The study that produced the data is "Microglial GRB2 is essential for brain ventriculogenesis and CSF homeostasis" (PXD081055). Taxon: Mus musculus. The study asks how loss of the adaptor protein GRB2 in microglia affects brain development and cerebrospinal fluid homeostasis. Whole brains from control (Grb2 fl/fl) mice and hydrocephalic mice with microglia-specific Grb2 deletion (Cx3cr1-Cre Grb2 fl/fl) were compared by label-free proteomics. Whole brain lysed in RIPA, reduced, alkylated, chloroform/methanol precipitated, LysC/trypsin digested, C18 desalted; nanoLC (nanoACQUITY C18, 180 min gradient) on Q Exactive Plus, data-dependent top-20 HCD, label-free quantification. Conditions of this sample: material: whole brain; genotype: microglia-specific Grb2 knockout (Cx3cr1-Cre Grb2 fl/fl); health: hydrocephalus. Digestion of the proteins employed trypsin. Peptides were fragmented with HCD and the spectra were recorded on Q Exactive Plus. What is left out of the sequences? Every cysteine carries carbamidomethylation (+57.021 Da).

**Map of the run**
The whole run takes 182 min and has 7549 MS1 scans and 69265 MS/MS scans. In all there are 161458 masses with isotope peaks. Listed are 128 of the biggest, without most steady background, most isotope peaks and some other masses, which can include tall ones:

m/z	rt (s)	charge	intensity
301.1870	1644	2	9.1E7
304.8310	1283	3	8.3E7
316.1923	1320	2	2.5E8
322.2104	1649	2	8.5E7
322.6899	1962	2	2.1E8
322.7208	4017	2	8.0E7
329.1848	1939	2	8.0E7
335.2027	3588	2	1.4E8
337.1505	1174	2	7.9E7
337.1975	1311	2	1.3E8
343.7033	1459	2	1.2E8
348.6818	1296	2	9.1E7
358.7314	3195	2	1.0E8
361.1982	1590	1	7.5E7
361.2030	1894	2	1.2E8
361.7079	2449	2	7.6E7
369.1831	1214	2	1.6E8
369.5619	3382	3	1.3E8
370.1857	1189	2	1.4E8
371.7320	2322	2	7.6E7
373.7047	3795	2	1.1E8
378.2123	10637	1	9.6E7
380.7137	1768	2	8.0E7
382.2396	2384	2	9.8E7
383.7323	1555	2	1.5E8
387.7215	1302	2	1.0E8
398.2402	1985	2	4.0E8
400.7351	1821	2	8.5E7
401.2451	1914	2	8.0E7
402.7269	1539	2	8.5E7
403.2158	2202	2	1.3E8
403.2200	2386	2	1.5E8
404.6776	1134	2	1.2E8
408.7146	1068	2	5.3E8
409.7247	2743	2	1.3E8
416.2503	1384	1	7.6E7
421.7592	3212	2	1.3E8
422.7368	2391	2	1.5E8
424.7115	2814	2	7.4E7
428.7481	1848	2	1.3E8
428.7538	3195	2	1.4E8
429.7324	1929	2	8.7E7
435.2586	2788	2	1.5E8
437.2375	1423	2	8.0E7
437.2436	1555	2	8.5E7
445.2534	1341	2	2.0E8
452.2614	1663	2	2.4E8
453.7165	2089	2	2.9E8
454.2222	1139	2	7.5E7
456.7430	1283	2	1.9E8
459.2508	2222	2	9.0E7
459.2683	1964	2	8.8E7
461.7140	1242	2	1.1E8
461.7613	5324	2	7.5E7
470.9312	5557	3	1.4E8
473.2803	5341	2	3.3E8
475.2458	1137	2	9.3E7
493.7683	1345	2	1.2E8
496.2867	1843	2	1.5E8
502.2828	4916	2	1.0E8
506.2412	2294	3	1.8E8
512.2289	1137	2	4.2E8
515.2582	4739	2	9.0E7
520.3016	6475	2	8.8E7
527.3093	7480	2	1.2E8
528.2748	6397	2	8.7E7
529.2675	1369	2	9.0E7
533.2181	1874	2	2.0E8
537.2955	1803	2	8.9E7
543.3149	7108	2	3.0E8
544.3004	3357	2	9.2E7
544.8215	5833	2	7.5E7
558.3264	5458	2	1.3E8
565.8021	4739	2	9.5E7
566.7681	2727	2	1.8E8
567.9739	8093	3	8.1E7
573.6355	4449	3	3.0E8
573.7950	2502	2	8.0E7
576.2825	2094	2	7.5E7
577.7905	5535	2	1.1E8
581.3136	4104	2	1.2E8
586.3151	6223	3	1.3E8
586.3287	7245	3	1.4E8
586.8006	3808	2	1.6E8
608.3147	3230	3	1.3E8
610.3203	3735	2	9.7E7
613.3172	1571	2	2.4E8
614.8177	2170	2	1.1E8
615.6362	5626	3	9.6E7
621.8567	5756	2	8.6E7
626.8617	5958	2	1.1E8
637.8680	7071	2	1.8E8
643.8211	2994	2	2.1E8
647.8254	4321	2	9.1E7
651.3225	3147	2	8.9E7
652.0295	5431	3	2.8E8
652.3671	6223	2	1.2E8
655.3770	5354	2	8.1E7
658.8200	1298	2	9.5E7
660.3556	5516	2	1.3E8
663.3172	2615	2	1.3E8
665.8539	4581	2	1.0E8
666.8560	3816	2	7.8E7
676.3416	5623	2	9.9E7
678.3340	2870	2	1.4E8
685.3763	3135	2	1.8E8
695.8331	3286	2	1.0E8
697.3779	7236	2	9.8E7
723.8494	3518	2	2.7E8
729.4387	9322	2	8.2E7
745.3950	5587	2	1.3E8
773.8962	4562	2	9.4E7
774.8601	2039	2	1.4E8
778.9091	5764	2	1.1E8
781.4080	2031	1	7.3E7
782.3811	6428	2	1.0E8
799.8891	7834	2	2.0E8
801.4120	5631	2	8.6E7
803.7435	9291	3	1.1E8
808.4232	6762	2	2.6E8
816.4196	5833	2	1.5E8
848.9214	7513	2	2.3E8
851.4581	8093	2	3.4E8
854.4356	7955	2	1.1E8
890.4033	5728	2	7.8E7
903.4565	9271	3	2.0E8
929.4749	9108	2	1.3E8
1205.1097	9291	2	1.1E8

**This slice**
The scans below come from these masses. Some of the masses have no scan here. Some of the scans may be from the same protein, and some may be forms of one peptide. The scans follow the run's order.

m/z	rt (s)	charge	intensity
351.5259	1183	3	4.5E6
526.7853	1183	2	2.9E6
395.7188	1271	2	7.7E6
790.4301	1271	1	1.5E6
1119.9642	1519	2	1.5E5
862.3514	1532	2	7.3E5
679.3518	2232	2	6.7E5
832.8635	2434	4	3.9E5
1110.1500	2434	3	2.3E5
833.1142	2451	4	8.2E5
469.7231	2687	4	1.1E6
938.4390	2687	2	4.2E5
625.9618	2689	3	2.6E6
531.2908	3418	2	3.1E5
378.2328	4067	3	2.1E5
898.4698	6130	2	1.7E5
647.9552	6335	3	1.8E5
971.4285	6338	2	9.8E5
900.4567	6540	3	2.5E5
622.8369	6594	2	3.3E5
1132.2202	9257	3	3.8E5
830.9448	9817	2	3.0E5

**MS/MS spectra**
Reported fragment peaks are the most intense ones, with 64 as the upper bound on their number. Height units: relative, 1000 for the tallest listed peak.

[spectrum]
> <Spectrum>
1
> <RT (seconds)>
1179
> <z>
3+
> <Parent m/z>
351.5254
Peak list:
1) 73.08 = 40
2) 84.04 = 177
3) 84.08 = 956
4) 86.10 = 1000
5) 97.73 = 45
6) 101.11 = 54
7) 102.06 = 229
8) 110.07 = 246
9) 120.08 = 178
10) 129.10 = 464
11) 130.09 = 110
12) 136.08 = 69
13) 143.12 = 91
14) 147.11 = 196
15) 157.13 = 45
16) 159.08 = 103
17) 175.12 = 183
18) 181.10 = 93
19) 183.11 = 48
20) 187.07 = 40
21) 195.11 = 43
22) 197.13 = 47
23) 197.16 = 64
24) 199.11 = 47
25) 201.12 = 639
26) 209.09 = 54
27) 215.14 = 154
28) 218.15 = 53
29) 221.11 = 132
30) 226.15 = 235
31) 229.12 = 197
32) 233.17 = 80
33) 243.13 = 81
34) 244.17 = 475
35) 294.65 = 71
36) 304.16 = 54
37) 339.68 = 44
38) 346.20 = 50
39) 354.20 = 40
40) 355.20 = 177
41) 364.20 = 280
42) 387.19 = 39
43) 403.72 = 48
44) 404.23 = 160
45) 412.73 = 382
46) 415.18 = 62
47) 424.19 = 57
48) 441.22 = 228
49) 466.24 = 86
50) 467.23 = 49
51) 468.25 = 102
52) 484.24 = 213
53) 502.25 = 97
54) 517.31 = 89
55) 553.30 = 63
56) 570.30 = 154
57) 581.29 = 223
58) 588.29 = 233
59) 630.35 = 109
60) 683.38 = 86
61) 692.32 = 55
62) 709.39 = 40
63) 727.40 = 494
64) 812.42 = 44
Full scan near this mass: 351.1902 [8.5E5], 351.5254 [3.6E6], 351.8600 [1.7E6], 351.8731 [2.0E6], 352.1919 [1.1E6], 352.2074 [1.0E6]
Leading candidate: VEPPKEEPK (99%)
Protein: Heat shock 70 kDa protein 4 (Hspa4, Q61316)
Peak assignments:
- 84.08: imm. K-NH3
- 201.12: a2
- 727.40: y6
- 244.17: y2
- 129.10: y1-H2O
- 412.73: y7++
- 364.20: y6++
- 226.15: y2-H2O
- 102.06: imm. E
- 581.29: internal PPKEE
- 484.24: y4-H2O
- 229.12: b2
- 147.11: y1
- 84.04: imm. E-H2O
- 355.20: y3-H2O
- 130.09: y1-NH3
- 630.35: y5
- 468.25: y8-H2O++
- 502.25: y4
- 101.11: imm. K
- 403.72: y7-H2O++
- 709.39: y6-H2O
- 387.19: internal KEE

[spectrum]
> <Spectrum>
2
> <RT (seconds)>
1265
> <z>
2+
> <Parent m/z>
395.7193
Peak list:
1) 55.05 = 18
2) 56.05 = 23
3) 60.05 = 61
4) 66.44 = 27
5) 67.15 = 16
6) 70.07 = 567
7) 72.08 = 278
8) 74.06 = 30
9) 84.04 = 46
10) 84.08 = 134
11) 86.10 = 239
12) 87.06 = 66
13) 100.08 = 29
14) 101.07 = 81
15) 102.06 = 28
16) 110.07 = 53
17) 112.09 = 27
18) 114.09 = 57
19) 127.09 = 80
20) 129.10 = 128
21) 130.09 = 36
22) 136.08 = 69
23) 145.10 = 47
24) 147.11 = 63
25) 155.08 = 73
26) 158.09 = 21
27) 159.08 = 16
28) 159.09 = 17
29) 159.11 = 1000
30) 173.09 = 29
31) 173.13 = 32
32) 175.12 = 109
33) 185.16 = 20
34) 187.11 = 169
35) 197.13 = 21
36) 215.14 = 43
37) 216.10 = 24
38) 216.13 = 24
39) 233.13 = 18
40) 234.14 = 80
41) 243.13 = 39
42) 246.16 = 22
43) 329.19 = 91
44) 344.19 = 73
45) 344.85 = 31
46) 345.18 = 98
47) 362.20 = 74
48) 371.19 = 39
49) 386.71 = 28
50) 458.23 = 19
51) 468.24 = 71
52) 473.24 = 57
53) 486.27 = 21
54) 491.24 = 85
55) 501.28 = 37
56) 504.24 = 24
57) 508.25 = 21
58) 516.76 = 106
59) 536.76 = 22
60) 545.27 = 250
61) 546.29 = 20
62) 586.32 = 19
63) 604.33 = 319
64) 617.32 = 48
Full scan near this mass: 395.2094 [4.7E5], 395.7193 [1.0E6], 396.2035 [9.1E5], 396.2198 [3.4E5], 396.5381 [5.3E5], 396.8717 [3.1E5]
Leading candidate: SVLEQSK (99%)
Protein: Heat shock 70 kDa protein 4 (Hspa4, Q61316)
Peak assignments:
- 159.11: a2
- 604.33: y5
- 72.08: imm. V
- 86.10: imm. L/I
- 187.11: b2
- 84.08: imm. K-NH3
- 129.10: y1-H2O
- 345.18: y3-NH3
- 491.24: y4
- 101.07: imm. Q
- 234.14: y2
- 362.20: y3
- 344.19: y3-H2O
- 147.11: y1
- 60.05: a1
- 473.24: y4-H2O
- 84.04: imm. E-H2O
- 215.14: internal LE-CO
- 371.19: internal LEQ
- 243.13: internal LE
- 130.09: y1-NH3
- 102.06: imm. E
- 216.13: y2-H2O
- 216.10: internal QS
- 458.23: internal LEQS
- 586.32: y5-H2O

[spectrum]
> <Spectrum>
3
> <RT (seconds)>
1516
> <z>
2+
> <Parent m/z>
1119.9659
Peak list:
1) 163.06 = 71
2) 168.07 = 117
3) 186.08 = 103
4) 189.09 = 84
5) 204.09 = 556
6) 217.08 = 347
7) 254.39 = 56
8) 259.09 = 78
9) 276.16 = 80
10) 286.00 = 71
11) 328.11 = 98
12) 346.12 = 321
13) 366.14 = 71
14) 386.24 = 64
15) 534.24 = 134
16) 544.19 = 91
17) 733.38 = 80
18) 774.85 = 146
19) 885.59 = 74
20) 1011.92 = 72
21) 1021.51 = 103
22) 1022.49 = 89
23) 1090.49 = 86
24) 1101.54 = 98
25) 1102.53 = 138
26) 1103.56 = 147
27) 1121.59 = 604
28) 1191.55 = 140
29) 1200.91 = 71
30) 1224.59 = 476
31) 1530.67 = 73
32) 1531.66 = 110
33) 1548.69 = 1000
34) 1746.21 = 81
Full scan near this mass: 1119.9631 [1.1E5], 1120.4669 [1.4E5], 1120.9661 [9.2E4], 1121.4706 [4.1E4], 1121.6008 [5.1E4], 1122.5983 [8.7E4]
Leading candidate: SEESEEPMETDQNAKEEEK (90%)
Protein: Heat shock 70 kDa protein 4 (Hspa4, Q61316)
Peak assignments:
- 1548.69: y13
- 217.08: b2
- 346.12: b3
- 774.85: y13++
- 1191.55: y10
- 534.24: y4
- 1531.66: y13-NH3
- 328.11: b3-H2O
- 544.19: b5-H2O
- 1090.49: y9
- 189.09: a2
- 733.38: y6
- 276.16: y2
- 259.09: internal EE
- 1530.67: y13-H2O
- 1011.92: y17++

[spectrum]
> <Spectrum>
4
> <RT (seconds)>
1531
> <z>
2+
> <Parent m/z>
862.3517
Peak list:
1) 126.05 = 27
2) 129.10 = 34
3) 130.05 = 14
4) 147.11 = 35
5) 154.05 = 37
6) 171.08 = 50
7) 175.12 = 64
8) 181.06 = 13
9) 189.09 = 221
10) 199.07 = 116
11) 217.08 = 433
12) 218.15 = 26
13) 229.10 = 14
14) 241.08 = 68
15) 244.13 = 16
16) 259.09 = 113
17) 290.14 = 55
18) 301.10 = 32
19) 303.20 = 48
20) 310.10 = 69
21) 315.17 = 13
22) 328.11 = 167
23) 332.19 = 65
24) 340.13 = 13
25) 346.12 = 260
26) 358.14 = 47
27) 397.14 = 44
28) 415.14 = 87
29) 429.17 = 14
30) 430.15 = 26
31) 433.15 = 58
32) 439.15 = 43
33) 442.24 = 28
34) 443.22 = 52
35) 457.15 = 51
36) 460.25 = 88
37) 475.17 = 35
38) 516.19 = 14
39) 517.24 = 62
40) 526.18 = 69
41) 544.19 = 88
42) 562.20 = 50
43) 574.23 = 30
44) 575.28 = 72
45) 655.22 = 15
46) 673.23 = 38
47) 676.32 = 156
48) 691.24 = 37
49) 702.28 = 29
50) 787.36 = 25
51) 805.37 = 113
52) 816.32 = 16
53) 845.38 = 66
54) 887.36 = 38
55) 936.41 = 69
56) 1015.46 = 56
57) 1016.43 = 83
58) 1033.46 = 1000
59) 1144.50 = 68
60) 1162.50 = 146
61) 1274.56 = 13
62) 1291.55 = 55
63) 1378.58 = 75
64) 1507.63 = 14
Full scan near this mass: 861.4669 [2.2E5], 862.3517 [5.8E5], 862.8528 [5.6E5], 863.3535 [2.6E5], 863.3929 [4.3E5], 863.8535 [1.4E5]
Relative to scan 3, this peptide measures about 515.23 Da lighter. Recurring here: scan 3's b2 and b3. Moved by the same mass, divided by the ion's charge: that scan's y6 to 218.15 (y2 here), y10 to 676.32 (y6 here), y13 to 1033.46 (y9 here), y13++ to 517.24 (y9++ here).
Leading candidate: SEESEEPMETDQNAK (99%)
Protein: Heat shock 70 kDa protein 4 (Hspa4, Q61316)
Peak assignments:
- 1033.46: y9
- 217.08: b2
- 346.12: b3
- 189.09: a2
- 328.11: b3-H2O
- 676.32: y6
- 1162.50: y10
- 199.07: b2-H2O
- 805.37: y7
- 259.09: internal EE
- 544.19: b5-H2O
- 460.25: y4
- 415.14: b4-H2O
- 1016.43: y9-NH3
- 1378.58: y12
- 575.28: y5
- 936.41: y8
- 241.08: internal EE-H2O
- 1144.50: y10-H2O
- 332.19: y3
- 517.24: y9++
- 433.15: b4
- 1015.46: y9-H2O
- 1291.55: y11
- 443.22: y4-NH3
- 562.20: b5
- 358.14: internal EPM
- 673.23: b6-H2O
- 691.24: b6
- 475.17: internal EESE
- 147.11: y1
- 129.10: y1-H2O
- 702.28: internal PMETDQ
- 442.24: y4-H2O
- 218.15: y2
- 787.36: y7-H2O
- 229.10: internal PM
- 1507.63: y13
- 315.17: y3-NH3
- 340.13: internal EPM-H2O

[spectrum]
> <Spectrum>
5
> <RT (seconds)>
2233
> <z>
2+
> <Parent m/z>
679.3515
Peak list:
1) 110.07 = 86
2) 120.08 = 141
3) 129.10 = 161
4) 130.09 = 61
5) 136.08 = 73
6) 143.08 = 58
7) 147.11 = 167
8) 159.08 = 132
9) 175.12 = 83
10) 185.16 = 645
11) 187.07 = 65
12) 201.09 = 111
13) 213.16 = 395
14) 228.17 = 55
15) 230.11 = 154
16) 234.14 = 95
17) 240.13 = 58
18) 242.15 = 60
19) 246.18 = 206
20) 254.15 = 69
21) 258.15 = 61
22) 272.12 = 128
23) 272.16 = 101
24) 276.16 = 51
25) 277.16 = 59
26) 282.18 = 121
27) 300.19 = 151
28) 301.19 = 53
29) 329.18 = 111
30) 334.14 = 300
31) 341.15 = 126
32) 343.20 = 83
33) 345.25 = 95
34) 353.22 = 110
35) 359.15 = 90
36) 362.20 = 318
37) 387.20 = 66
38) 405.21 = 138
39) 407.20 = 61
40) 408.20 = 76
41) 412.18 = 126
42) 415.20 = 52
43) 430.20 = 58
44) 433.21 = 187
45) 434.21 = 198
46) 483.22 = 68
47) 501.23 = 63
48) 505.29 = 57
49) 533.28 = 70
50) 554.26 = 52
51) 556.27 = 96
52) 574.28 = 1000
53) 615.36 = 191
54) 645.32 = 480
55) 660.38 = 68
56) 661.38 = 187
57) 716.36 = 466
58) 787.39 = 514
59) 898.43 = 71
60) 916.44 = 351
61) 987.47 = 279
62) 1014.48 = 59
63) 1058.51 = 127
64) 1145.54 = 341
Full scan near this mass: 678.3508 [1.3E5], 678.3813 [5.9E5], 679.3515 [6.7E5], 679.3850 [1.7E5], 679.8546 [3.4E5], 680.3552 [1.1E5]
Leading candidate: VLSAAEAAAPDGASK (99%)
Protein: N-alpha-acetyltransferase 30 (Naa30, Q8CES0)
Peak assignments:
- 574.28: y6
- 185.16: a2
- 787.39: y9
- 645.32: y7
- 716.36: y8
- 213.16: b2
- 916.44: y10
- 1145.54: y13
- 362.20: y4
- 987.47: y11
- 147.11: y1
- 129.10: y1-H2O
- 230.11: internal SAA
- 300.19: b3
- 159.08: internal SA
- 272.12: internal AAE
- 1058.51: y12
- 341.15: internal APDG
- 282.18: b3-H2O
- 201.09: internal AE
- 353.22: b4-H2O
- 272.16: internal LSA
- 556.27: y6-H2O
- 234.14: y2
- 359.15: internal SAAE
- 343.20: internal LSAA
- 898.43: y10-H2O
- 254.15: internal LSA-H2O
- 130.09: y1-NH3
- 143.08: internal AA
- 240.13: internal AAP

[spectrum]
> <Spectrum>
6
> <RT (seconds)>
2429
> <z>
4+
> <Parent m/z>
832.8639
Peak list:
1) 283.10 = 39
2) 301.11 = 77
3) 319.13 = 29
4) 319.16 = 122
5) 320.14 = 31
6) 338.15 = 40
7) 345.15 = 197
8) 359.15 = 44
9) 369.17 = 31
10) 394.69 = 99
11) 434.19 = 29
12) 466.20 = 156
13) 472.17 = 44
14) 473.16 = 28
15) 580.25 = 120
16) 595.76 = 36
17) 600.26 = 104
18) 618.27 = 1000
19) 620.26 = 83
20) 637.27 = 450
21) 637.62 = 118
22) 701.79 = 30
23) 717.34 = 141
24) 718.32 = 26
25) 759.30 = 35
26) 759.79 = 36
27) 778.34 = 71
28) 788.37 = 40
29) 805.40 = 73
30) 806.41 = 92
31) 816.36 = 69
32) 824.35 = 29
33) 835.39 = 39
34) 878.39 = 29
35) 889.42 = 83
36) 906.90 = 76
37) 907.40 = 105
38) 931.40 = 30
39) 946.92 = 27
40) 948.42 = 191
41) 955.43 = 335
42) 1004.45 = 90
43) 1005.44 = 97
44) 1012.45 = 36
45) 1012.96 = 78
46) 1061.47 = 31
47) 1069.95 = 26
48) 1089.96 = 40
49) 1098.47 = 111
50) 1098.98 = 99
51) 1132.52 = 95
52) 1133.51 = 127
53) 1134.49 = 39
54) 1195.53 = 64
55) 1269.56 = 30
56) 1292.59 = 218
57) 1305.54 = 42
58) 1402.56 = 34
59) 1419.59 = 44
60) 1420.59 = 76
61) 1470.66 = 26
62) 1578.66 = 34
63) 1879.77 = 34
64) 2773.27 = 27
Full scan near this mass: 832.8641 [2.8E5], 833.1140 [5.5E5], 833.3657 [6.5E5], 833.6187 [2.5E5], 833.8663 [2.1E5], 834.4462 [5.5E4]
Leading candidate: HAEQNGPVDGQGDNPGSQAAEHGADTAVPSDGDK (98%)
Protein: Heat shock 70 kDa protein 4 (Hspa4, Q61316)
Peak assignments:
- 618.27: y6
- 637.27: b6
- 955.43: y20++
- 948.42: b9
- 466.20: b4
- 717.34: y7
- 1133.51: b11
- 319.16: y3
- 580.25: b5
- 1098.47: y23++
- 907.40: y19++ isotope
- 600.26: y6-H2O
- 1098.98: b22++
- 394.69: y8++
- 1005.44: b10
- 1132.52: y12
- 1004.45: y10
- 889.42: y9
- 1012.96: y21++ isotope
- 301.11: internal DGQ
- 1420.59: b14 isotope
- 906.90: y19++
- 778.34: b16-H2O++
- 816.36: b8-NH3
- 472.17: internal PSDGD
- 1419.59: b14
- 359.15: b7-NH3++
- 1305.54: b13
- 788.37: y8
- 338.15: b3
- 1089.96: b22-H2O++
- 595.76: b12++
- 1012.45: y21++
- 1402.56: b14-NH3
- 320.14: b3-H2O
- 369.17: internal GPVD
- 701.79: b14-NH3++
- 1269.56: y13
- 931.40: b9-NH3
- 878.39: y18++
- 434.19: y4
- 946.92: y20-NH3++
- 1069.95: y22++

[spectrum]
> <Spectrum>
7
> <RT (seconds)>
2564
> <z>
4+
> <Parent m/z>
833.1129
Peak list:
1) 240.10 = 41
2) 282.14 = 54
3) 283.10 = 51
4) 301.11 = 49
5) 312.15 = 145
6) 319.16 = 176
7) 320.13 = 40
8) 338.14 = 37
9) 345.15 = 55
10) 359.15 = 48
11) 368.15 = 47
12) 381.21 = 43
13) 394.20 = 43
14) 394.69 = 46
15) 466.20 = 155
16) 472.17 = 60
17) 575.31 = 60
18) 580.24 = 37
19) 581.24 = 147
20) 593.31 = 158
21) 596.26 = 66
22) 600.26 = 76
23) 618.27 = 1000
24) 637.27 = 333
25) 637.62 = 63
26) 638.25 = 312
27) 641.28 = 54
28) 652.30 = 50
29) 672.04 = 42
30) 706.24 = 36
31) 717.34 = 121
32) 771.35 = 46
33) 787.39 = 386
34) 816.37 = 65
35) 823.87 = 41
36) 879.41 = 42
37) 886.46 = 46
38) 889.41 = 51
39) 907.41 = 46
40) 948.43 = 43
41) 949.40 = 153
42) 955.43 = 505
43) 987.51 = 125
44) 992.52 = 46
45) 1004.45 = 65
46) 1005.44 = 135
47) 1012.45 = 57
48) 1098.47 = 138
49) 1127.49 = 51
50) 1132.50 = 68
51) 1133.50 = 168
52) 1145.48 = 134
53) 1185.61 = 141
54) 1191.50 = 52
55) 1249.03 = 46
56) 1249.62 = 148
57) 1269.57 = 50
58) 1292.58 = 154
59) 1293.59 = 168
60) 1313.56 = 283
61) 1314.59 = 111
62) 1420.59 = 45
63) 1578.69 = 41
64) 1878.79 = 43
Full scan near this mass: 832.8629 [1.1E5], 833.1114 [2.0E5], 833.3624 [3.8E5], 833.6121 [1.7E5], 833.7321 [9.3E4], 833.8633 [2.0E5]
Relative to scan 6, the neutral mass is about 1.00 Da heavier. The peaks in common include scan 6's y8++, y9, y10, y12, y13, y20++, y21++ and y23++. Shifted by that mass, divided by the ion's charge: scan 6's b5 to 581.24, b6 to 638.25, b9 to 949.40, b12++ to 596.26, b14 to 1420.59.
Leading candidate: HAEQN(deam)GPVDGQGDNPGSQAAEHGADTAVPSDGDK (98%)
Protein: Heat shock 70 kDa protein 4 (Hspa4, Q61316)
Peak assignments:
- 618.27: y6
- 955.43: y20++
- 638.25: b6
- 319.16: y3
- 466.20: b4
- 949.40: b9
- 581.24: b5
- 312.15: internal PVD
- 1098.47: y23++
- 717.34: y7
- 600.26: y6-H2O
- 1132.50: y12
- 596.26: b12++
- 816.37: b8-H2O
- 1004.45: y10
- 472.17: internal PSDGD
- 1012.45: y21++
- 1191.50: b12
- 889.41: y9
- 1269.57: y13
- 301.11: internal QN(deam)G
- 359.15: b7-H2O++
- 368.15: b7++
- 771.35: y8-NH3
- 394.69: y8++
- 1420.59: b14
- 320.13: b3-H2O
- 338.14: b3

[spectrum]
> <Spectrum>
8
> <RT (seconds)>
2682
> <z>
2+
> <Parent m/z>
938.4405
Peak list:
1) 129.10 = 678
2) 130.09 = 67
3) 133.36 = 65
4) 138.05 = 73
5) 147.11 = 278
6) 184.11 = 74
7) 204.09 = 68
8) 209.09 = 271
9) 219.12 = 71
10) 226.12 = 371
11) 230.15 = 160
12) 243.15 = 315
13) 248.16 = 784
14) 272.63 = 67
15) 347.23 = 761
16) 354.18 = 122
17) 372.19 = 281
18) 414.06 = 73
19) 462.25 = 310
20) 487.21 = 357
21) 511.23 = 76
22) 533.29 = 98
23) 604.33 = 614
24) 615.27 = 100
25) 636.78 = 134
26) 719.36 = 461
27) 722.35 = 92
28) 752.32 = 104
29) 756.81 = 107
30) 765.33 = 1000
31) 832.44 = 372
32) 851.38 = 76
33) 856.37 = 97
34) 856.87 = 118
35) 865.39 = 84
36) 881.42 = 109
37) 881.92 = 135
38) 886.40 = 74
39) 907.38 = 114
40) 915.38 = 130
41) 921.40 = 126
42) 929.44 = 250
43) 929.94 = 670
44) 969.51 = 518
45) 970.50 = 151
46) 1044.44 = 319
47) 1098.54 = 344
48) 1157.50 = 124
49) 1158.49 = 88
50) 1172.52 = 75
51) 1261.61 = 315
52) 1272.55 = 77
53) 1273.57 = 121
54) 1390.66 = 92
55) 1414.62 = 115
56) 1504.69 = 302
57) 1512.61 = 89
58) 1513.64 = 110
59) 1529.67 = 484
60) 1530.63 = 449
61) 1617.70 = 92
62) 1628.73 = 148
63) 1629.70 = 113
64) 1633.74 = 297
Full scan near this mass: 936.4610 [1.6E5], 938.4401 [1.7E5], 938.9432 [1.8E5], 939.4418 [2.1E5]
Leading candidate: NKEDQYEHLDAADVTK (99%)
Protein: Heat shock 70 kDa protein 4 (Hspa4, Q61316)
Peak assignments:
- 765.33: b13++
- 248.16: y2
- 347.23: y3
- 129.10: y1-H2O
- 929.94: precursor-NH3++
- 604.33: y6
- 969.51: y9
- 719.36: y7
- 832.44: y8
- 226.12: b2-NH3
- 487.21: b4
- 1098.54: y10
- 1044.44: b8
- 1261.61: y11
- 243.15: b2
- 462.25: y4
- 1504.69: y13
- 1633.74: y14
- 372.19: b3
- 147.11: y1
- 929.44: precursor-H2O++
- 230.15: y2-H2O
- 1628.73: b14
- 881.92: y15++ isotope
- 636.78: b10++
- 354.18: b3-H2O
- 856.87: b15-NH3++
- 1414.62: b12
- 907.38: b7
- 881.42: y15++
- 756.81: b13-NH3++
- 615.27: b5
- 533.29: y5
- 856.37: b15-H2O++
- 1512.61: b13-NH3
- 865.39: b15++
- 1272.55: b10
- 130.09: y1-NH3

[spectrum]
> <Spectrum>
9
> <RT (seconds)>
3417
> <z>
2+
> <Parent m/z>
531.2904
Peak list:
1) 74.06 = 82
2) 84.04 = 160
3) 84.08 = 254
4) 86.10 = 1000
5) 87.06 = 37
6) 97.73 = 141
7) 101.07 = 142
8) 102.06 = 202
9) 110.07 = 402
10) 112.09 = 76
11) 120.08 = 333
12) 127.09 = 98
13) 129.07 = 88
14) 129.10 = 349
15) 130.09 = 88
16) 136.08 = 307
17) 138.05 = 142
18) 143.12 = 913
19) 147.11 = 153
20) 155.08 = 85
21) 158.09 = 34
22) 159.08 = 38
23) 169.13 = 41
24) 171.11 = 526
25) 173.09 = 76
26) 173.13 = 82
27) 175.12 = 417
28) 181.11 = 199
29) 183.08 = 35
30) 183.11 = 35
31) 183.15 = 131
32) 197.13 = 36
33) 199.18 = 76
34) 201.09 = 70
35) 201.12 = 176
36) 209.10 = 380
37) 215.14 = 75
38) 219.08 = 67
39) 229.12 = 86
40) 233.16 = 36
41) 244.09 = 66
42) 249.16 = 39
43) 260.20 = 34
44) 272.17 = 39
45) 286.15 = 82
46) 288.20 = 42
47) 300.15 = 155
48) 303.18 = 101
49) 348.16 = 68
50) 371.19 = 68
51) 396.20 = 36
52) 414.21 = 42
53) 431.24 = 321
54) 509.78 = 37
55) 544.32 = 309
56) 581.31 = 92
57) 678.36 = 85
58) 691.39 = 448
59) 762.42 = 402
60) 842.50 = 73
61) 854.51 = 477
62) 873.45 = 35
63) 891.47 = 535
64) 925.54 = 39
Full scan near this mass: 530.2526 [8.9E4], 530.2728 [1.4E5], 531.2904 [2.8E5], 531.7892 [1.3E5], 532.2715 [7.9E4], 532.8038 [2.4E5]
Leading candidate: AVEAFIQQR (99%)
Protein: Protein zyg-11 homolog B (Zyg11b, Q3UFS0)
Peak assignments:
- 86.10: imm. L/I
- 143.12: a2
- 891.47: y7
- 171.11: b2
- 691.39: y5
- 175.12: y1
- 762.42: y6
- 120.08: imm. F
- 431.24: y3
- 544.32: y4
- 102.06: imm. E
- 201.12: internal VE-CO
- 84.04: imm. E-H2O
- 300.15: b3
- 101.07: imm. Q
- 303.18: y2
- 229.12: internal VE
- 286.15: y2-NH3
- 173.09: internal EA-CO
- 112.09: imm. R-NH3
- 201.09: internal EA
- 348.16: internal EAF
- 371.19: b4
- 414.21: y3-NH3
- 183.08: internal EA-H2O
- 158.09: y1-NH3

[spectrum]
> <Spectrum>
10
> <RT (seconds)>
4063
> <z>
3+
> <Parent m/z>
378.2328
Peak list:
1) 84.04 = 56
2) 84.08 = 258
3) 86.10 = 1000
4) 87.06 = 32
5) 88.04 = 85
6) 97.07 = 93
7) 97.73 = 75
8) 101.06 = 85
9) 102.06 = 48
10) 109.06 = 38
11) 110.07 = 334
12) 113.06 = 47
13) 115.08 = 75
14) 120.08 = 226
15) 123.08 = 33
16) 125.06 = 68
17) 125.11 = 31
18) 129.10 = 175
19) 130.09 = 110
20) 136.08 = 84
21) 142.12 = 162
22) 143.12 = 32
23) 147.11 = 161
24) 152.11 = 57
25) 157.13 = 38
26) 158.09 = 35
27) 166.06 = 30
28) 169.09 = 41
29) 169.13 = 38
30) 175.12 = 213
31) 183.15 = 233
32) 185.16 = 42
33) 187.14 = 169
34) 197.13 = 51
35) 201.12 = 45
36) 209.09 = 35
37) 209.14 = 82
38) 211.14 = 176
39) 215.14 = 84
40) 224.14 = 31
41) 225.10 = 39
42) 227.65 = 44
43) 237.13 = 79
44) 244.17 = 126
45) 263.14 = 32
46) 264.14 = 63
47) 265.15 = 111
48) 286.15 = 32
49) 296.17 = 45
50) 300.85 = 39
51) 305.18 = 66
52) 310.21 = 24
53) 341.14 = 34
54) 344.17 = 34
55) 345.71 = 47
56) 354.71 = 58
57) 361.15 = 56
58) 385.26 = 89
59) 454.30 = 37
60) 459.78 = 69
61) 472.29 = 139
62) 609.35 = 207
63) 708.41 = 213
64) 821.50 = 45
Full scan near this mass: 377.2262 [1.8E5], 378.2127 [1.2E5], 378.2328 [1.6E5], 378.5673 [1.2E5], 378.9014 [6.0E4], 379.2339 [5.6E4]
Leading candidate: LTPIVHSPLR (99%)
Protein: Apoptosis-stimulating of p53 protein 1 (Ppp1r13b, Q62415)
Peak assignments:
- 86.10: imm. L/I
- 110.07: imm. H
- 183.15: internal PI-CO
- 175.12: y1
- 708.41: y6
- 609.35: y5
- 211.14: internal PI
- 187.14: a2
- 472.29: y4
- 385.26: y3
- 215.14: b2
- 209.14: internal VH-CO
- 237.13: internal VH
- 459.78: y8++
- 305.18: y5++
- 354.71: y6++
- 197.13: b2-H2O
- 345.71: y6-H2O++
- 296.17: y5-H2O++
- 821.50: y7
- 225.10: internal HS
- 158.09: y1-NH3
- 310.21: internal PIV

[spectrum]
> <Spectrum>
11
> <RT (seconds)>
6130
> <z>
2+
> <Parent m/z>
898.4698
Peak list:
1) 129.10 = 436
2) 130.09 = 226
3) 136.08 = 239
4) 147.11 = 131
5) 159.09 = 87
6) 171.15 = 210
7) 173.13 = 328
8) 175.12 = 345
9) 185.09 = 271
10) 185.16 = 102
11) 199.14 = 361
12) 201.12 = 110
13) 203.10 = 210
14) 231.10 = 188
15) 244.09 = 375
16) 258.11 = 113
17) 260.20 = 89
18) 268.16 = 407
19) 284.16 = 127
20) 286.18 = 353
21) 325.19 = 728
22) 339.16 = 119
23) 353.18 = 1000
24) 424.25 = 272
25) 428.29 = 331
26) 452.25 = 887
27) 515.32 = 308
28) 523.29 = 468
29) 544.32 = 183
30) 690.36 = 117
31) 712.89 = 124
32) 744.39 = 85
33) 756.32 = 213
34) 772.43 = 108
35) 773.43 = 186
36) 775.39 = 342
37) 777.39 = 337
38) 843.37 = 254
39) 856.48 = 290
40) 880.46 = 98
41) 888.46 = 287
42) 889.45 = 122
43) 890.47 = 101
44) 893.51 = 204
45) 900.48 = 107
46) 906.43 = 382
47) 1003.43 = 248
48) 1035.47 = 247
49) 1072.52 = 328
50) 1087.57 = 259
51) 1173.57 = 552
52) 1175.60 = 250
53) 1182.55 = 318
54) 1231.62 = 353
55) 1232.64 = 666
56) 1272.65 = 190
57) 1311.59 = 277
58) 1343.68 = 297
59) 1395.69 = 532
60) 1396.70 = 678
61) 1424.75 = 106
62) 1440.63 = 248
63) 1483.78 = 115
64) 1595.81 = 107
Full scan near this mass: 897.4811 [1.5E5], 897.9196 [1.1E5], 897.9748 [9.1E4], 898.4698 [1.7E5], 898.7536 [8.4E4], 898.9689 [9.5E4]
Leading candidate: not identified

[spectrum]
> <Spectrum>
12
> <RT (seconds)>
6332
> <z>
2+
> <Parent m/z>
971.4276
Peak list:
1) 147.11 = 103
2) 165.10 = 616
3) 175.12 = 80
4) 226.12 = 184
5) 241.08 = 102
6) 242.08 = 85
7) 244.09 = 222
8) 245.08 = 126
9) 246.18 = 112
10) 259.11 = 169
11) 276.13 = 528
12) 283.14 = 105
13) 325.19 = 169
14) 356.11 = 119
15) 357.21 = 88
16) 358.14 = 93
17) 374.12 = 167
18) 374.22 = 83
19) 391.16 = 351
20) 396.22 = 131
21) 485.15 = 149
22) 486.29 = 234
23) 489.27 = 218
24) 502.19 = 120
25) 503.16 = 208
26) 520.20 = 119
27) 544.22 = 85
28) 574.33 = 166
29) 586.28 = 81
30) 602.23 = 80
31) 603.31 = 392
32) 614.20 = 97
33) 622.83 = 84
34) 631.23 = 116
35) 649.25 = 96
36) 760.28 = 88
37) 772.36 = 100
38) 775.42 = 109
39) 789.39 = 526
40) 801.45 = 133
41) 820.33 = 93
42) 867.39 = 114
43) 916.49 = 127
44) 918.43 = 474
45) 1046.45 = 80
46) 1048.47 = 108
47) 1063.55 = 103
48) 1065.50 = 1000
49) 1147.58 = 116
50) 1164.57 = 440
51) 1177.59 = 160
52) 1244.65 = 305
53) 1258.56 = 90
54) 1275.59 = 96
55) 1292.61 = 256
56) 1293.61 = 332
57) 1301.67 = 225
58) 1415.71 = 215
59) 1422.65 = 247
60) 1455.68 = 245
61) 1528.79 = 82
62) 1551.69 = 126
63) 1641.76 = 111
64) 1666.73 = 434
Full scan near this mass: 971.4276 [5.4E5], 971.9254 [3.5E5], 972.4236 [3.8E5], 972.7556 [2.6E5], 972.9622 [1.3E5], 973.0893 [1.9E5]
Leading candidate: FQDEEEVFEWNNEVK (99%)
Protein: Alpha-aminoadipic semialdehyde dehydrogenase (Aldh7a1, Q9DBF1)
Peak assignments:
- 1065.50: y8
- 276.13: b2
- 789.39: y6
- 918.43: y7
- 1164.57: y9
- 1666.73: y13
- 603.31: y5
- 391.16: b3
- 1293.61: y10
- 1422.65: y11
- 244.09: internal QD
- 489.27: y4
- 503.16: internal DEEE
- 259.11: b2-NH3
- 245.08: internal DE
- 1551.69: y12
- 520.20: b4
- 631.23: b5-H2O
- 246.18: y2
- 1048.47: y8-NH3
- 147.11: y1
- 772.36: y6-NH3
- 649.25: b5
- 1275.59: y10-H2O
- 358.14: internal NNE
- 760.28: b6-H2O
- 357.21: y3-H2O
- 544.22: internal EWNN
- 586.28: y5-NH3
Probable second peptide in the scan: TSIDAYDNFDNISLAQR/2 at m/z 971.96, with y1 175.12, y3 374.22, y5 574.33, y7 801.45, y8 916.49, y9 1063.55, y10 1177.59, y11 1292.61, y12 1455.68

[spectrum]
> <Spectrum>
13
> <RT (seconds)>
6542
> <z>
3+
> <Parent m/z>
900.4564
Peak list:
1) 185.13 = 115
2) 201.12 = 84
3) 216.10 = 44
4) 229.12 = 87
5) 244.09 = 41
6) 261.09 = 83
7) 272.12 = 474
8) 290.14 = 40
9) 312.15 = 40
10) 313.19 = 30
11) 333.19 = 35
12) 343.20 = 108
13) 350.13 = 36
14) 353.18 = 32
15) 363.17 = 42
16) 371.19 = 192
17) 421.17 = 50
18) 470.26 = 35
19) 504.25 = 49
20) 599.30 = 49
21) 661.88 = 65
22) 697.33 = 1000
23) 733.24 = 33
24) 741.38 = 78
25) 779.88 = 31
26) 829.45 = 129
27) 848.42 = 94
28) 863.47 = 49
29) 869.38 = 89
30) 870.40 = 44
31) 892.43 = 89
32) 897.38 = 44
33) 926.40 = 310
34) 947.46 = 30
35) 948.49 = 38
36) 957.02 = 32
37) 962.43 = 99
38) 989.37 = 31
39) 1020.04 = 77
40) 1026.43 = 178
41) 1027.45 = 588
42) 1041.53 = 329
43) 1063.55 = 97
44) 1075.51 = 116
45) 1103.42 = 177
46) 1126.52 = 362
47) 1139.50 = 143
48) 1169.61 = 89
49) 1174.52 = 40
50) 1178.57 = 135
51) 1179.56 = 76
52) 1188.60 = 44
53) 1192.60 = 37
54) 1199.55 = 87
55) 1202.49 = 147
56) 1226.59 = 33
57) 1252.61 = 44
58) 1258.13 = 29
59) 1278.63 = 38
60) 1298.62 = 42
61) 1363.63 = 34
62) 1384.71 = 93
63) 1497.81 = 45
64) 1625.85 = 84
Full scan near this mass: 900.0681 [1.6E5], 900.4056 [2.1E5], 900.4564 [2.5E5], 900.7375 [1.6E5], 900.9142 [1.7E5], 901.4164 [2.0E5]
Leading candidate: AIMEQ(deam)SGAWVQLSQKPDGINLQER (45%); or AIMEQSGAWVQLSQKPDGINLQER with an M+1 precursor (40%)
Deamidation and a 13C precursor both add about 1 Da.
Protein: RNA-binding protein Nova-1 (Nova1, Q9JKN6)
Peak assignments under the best match:
- 1041.53: y9
- 829.45: y7
- 185.13: b2
- 1063.55: y19++
- 1384.71: y12
- 1169.61: y10
- 1625.85: y14
- 1020.04: y18++
- 1497.81: y13
- 1298.62: b12-NH3
- 1192.60: y21++
- 1258.13: y22++

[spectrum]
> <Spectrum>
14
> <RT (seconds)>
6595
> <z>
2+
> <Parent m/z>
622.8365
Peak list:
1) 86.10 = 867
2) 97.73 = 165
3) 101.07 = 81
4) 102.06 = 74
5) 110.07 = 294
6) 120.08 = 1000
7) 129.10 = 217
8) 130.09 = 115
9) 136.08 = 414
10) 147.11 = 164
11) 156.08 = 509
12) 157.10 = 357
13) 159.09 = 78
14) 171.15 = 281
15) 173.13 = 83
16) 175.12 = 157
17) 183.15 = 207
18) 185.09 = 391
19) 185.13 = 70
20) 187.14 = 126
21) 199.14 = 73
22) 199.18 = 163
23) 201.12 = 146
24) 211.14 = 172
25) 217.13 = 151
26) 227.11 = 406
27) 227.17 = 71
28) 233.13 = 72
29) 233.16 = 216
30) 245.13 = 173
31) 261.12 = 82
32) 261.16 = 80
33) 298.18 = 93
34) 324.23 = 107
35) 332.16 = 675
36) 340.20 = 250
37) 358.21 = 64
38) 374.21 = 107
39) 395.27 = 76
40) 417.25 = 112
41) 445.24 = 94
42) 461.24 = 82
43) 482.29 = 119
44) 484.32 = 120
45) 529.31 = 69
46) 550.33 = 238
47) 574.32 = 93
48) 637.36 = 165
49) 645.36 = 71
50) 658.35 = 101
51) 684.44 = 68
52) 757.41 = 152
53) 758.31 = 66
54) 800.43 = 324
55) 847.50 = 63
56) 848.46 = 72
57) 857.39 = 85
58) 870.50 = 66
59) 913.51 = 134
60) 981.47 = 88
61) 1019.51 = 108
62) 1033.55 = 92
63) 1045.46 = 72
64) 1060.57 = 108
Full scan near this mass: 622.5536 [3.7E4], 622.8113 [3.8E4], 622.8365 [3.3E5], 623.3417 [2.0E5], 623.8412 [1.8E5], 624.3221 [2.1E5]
Leading candidate: SPFIYSPIIAH (99%)
Protein: Trafficking protein particle complex subunit 9 (Trappc9, Q3U0M1)
Peak assignments:
- 120.08: imm. F
- 86.10: imm. L/I
- 332.16: b3
- 156.08: y1
- 136.08: imm. Y
- 227.11: y2
- 185.09: b2
- 157.10: a2
- 800.43: y7
- 110.07: imm. H
- 340.20: y3
- 550.33: y5
- 233.16: internal FI-CO
- 183.15: internal PI-CO
- 245.13: internal PF
- 211.14: internal PI
- 637.36: y6
- 199.18: internal II-CO
- 217.13: internal PF-CO
- 913.51: y8
- 417.25: a4
- 1060.57: y9
- 324.23: internal PII
- 445.24: b4
- 298.18: internal SPI
- 461.24: internal IYSP
- 261.16: internal FI
- 395.27: internal PIIA
- 227.17: internal II
- 185.13: internal IA
- 358.21: internal PFI

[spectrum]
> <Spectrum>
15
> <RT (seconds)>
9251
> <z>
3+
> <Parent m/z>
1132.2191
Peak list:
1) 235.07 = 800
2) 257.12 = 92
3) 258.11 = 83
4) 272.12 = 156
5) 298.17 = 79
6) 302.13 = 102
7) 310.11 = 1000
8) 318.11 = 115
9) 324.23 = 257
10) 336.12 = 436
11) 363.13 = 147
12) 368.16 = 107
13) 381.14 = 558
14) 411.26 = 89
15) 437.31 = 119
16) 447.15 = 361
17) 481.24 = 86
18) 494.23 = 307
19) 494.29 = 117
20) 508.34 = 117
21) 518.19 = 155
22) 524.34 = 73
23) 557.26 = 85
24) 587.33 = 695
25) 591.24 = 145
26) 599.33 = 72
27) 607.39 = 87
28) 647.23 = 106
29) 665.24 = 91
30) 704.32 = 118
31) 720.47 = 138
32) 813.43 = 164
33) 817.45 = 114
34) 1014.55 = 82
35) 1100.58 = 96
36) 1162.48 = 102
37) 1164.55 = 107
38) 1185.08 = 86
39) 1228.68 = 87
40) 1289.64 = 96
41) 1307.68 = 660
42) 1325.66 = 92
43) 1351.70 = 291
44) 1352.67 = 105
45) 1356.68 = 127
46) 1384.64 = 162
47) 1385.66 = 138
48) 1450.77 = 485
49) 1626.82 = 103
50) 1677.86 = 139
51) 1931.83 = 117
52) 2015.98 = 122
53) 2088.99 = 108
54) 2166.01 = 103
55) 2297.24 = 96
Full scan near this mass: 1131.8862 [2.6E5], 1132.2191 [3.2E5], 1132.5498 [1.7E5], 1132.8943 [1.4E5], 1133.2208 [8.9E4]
Leading candidate: unassigned

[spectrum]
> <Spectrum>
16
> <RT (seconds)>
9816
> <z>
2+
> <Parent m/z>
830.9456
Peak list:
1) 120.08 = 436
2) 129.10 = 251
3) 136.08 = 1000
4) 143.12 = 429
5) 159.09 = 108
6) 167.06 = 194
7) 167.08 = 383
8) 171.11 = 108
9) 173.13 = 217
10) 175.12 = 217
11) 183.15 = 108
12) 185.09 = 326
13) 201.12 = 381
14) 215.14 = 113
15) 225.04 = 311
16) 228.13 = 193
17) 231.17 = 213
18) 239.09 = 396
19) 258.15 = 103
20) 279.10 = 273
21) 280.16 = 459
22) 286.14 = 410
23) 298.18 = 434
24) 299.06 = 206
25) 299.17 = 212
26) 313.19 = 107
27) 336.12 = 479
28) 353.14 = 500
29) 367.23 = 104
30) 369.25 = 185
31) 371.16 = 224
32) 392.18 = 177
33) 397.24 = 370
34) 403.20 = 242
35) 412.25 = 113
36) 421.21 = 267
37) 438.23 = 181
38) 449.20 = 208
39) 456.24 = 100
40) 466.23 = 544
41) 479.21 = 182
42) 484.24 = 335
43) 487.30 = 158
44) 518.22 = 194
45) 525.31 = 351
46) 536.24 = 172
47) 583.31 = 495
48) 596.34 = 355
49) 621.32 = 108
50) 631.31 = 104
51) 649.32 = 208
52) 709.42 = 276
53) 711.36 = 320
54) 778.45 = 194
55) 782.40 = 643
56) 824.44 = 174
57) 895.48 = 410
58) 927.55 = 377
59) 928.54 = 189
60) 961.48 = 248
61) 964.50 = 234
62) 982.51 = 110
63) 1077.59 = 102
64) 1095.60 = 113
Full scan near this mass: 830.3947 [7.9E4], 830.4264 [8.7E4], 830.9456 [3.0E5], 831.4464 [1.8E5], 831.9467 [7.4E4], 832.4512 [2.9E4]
Leading candidate: ADPSIVQALSLYDGLV (99%)
Protein: Neuronal calcium sensor 1 (Ncs1, Q8BNY6)
Peak assignments:
- 136.08: imm. Y
- 782.40: b8
- 466.23: b5-H2O
- 353.14: b4-H2O
- 583.31: b6
- 336.12: internal YDG
- 280.16: internal PSI-H2O
- 298.18: internal PSI
- 895.48: b9
- 286.14: internal DGL
- 397.24: internal PSIV
- 596.34: internal PSIVQA
- 525.31: internal PSIVQ
- 484.24: b5
- 711.36: b7
- 964.50: b10-H2O
- 371.16: b4
- 231.17: y2
- 299.17: internal VQA
- 449.20: internal LYDG
- 479.21: internal SLYD
- 392.18: internal LYD
- 412.25: internal IVQA
- 1095.60: b11
- 982.51: b10
- 313.19: internal QAL
- 1077.59: b11-H2O
- 456.24: a5

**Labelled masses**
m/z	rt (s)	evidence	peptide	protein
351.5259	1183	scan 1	VEPPKEEPK	Hspa4
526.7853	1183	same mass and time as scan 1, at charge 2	VEPPKEEPK	Hspa4
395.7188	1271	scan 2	SVLEQSK	Hspa4
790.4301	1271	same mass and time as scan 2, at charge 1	SVLEQSK	Hspa4
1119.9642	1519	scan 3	SEESEEPMETDQNAKEEEK	Hspa4
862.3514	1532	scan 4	SEESEEPMETDQNAK	Hspa4
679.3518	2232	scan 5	VLSAAEAAAPDGASK	Naa30
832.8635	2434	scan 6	HAEQNGPVDGQGDNPGSQAAEHGADTAVPSDGDK	Hspa4
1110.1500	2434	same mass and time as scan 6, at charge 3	HAEQNGPVDGQGDNPGSQAAEHGADTAVPSDGDK	Hspa4
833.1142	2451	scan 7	HAEQN(deam)GPVDGQGDNPGSQAAEHGADTAVPSDGDK	Hspa4
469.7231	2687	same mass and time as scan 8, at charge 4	NKEDQYEHLDAADVTK	Hspa4
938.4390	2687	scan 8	NKEDQYEHLDAADVTK	Hspa4
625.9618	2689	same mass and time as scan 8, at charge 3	NKEDQYEHLDAADVTK	Hspa4
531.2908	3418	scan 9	AVEAFIQQR	Zyg11b
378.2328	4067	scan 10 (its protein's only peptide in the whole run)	LTPIVHSPLR	Ppp1r13b (rests on one peptide)
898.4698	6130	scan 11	unlabelled	-
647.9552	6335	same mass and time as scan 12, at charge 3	FQDEEEVFEWNNEVK	Aldh7a1
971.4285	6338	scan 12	FQDEEEVFEWNNEVK	Aldh7a1
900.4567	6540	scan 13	AIMEQ(deam)SGAWVQLSQKPDGINLQER (uncertain)	Nova1
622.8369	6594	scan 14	SPFIYSPIIAH	Trappc9
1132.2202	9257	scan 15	unlabelled	-
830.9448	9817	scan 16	ADPSIVQALSLYDGLV	Ncs1

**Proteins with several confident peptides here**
- Scans 1, 2, 3, 4, 6, 7 and 8: 6 peptides of Heat shock 70 kDa protein 4 (Hspa4, Q61316). These scans cover residues 323-329, 503-521, 719-734 and 791-833 of its 841 residues.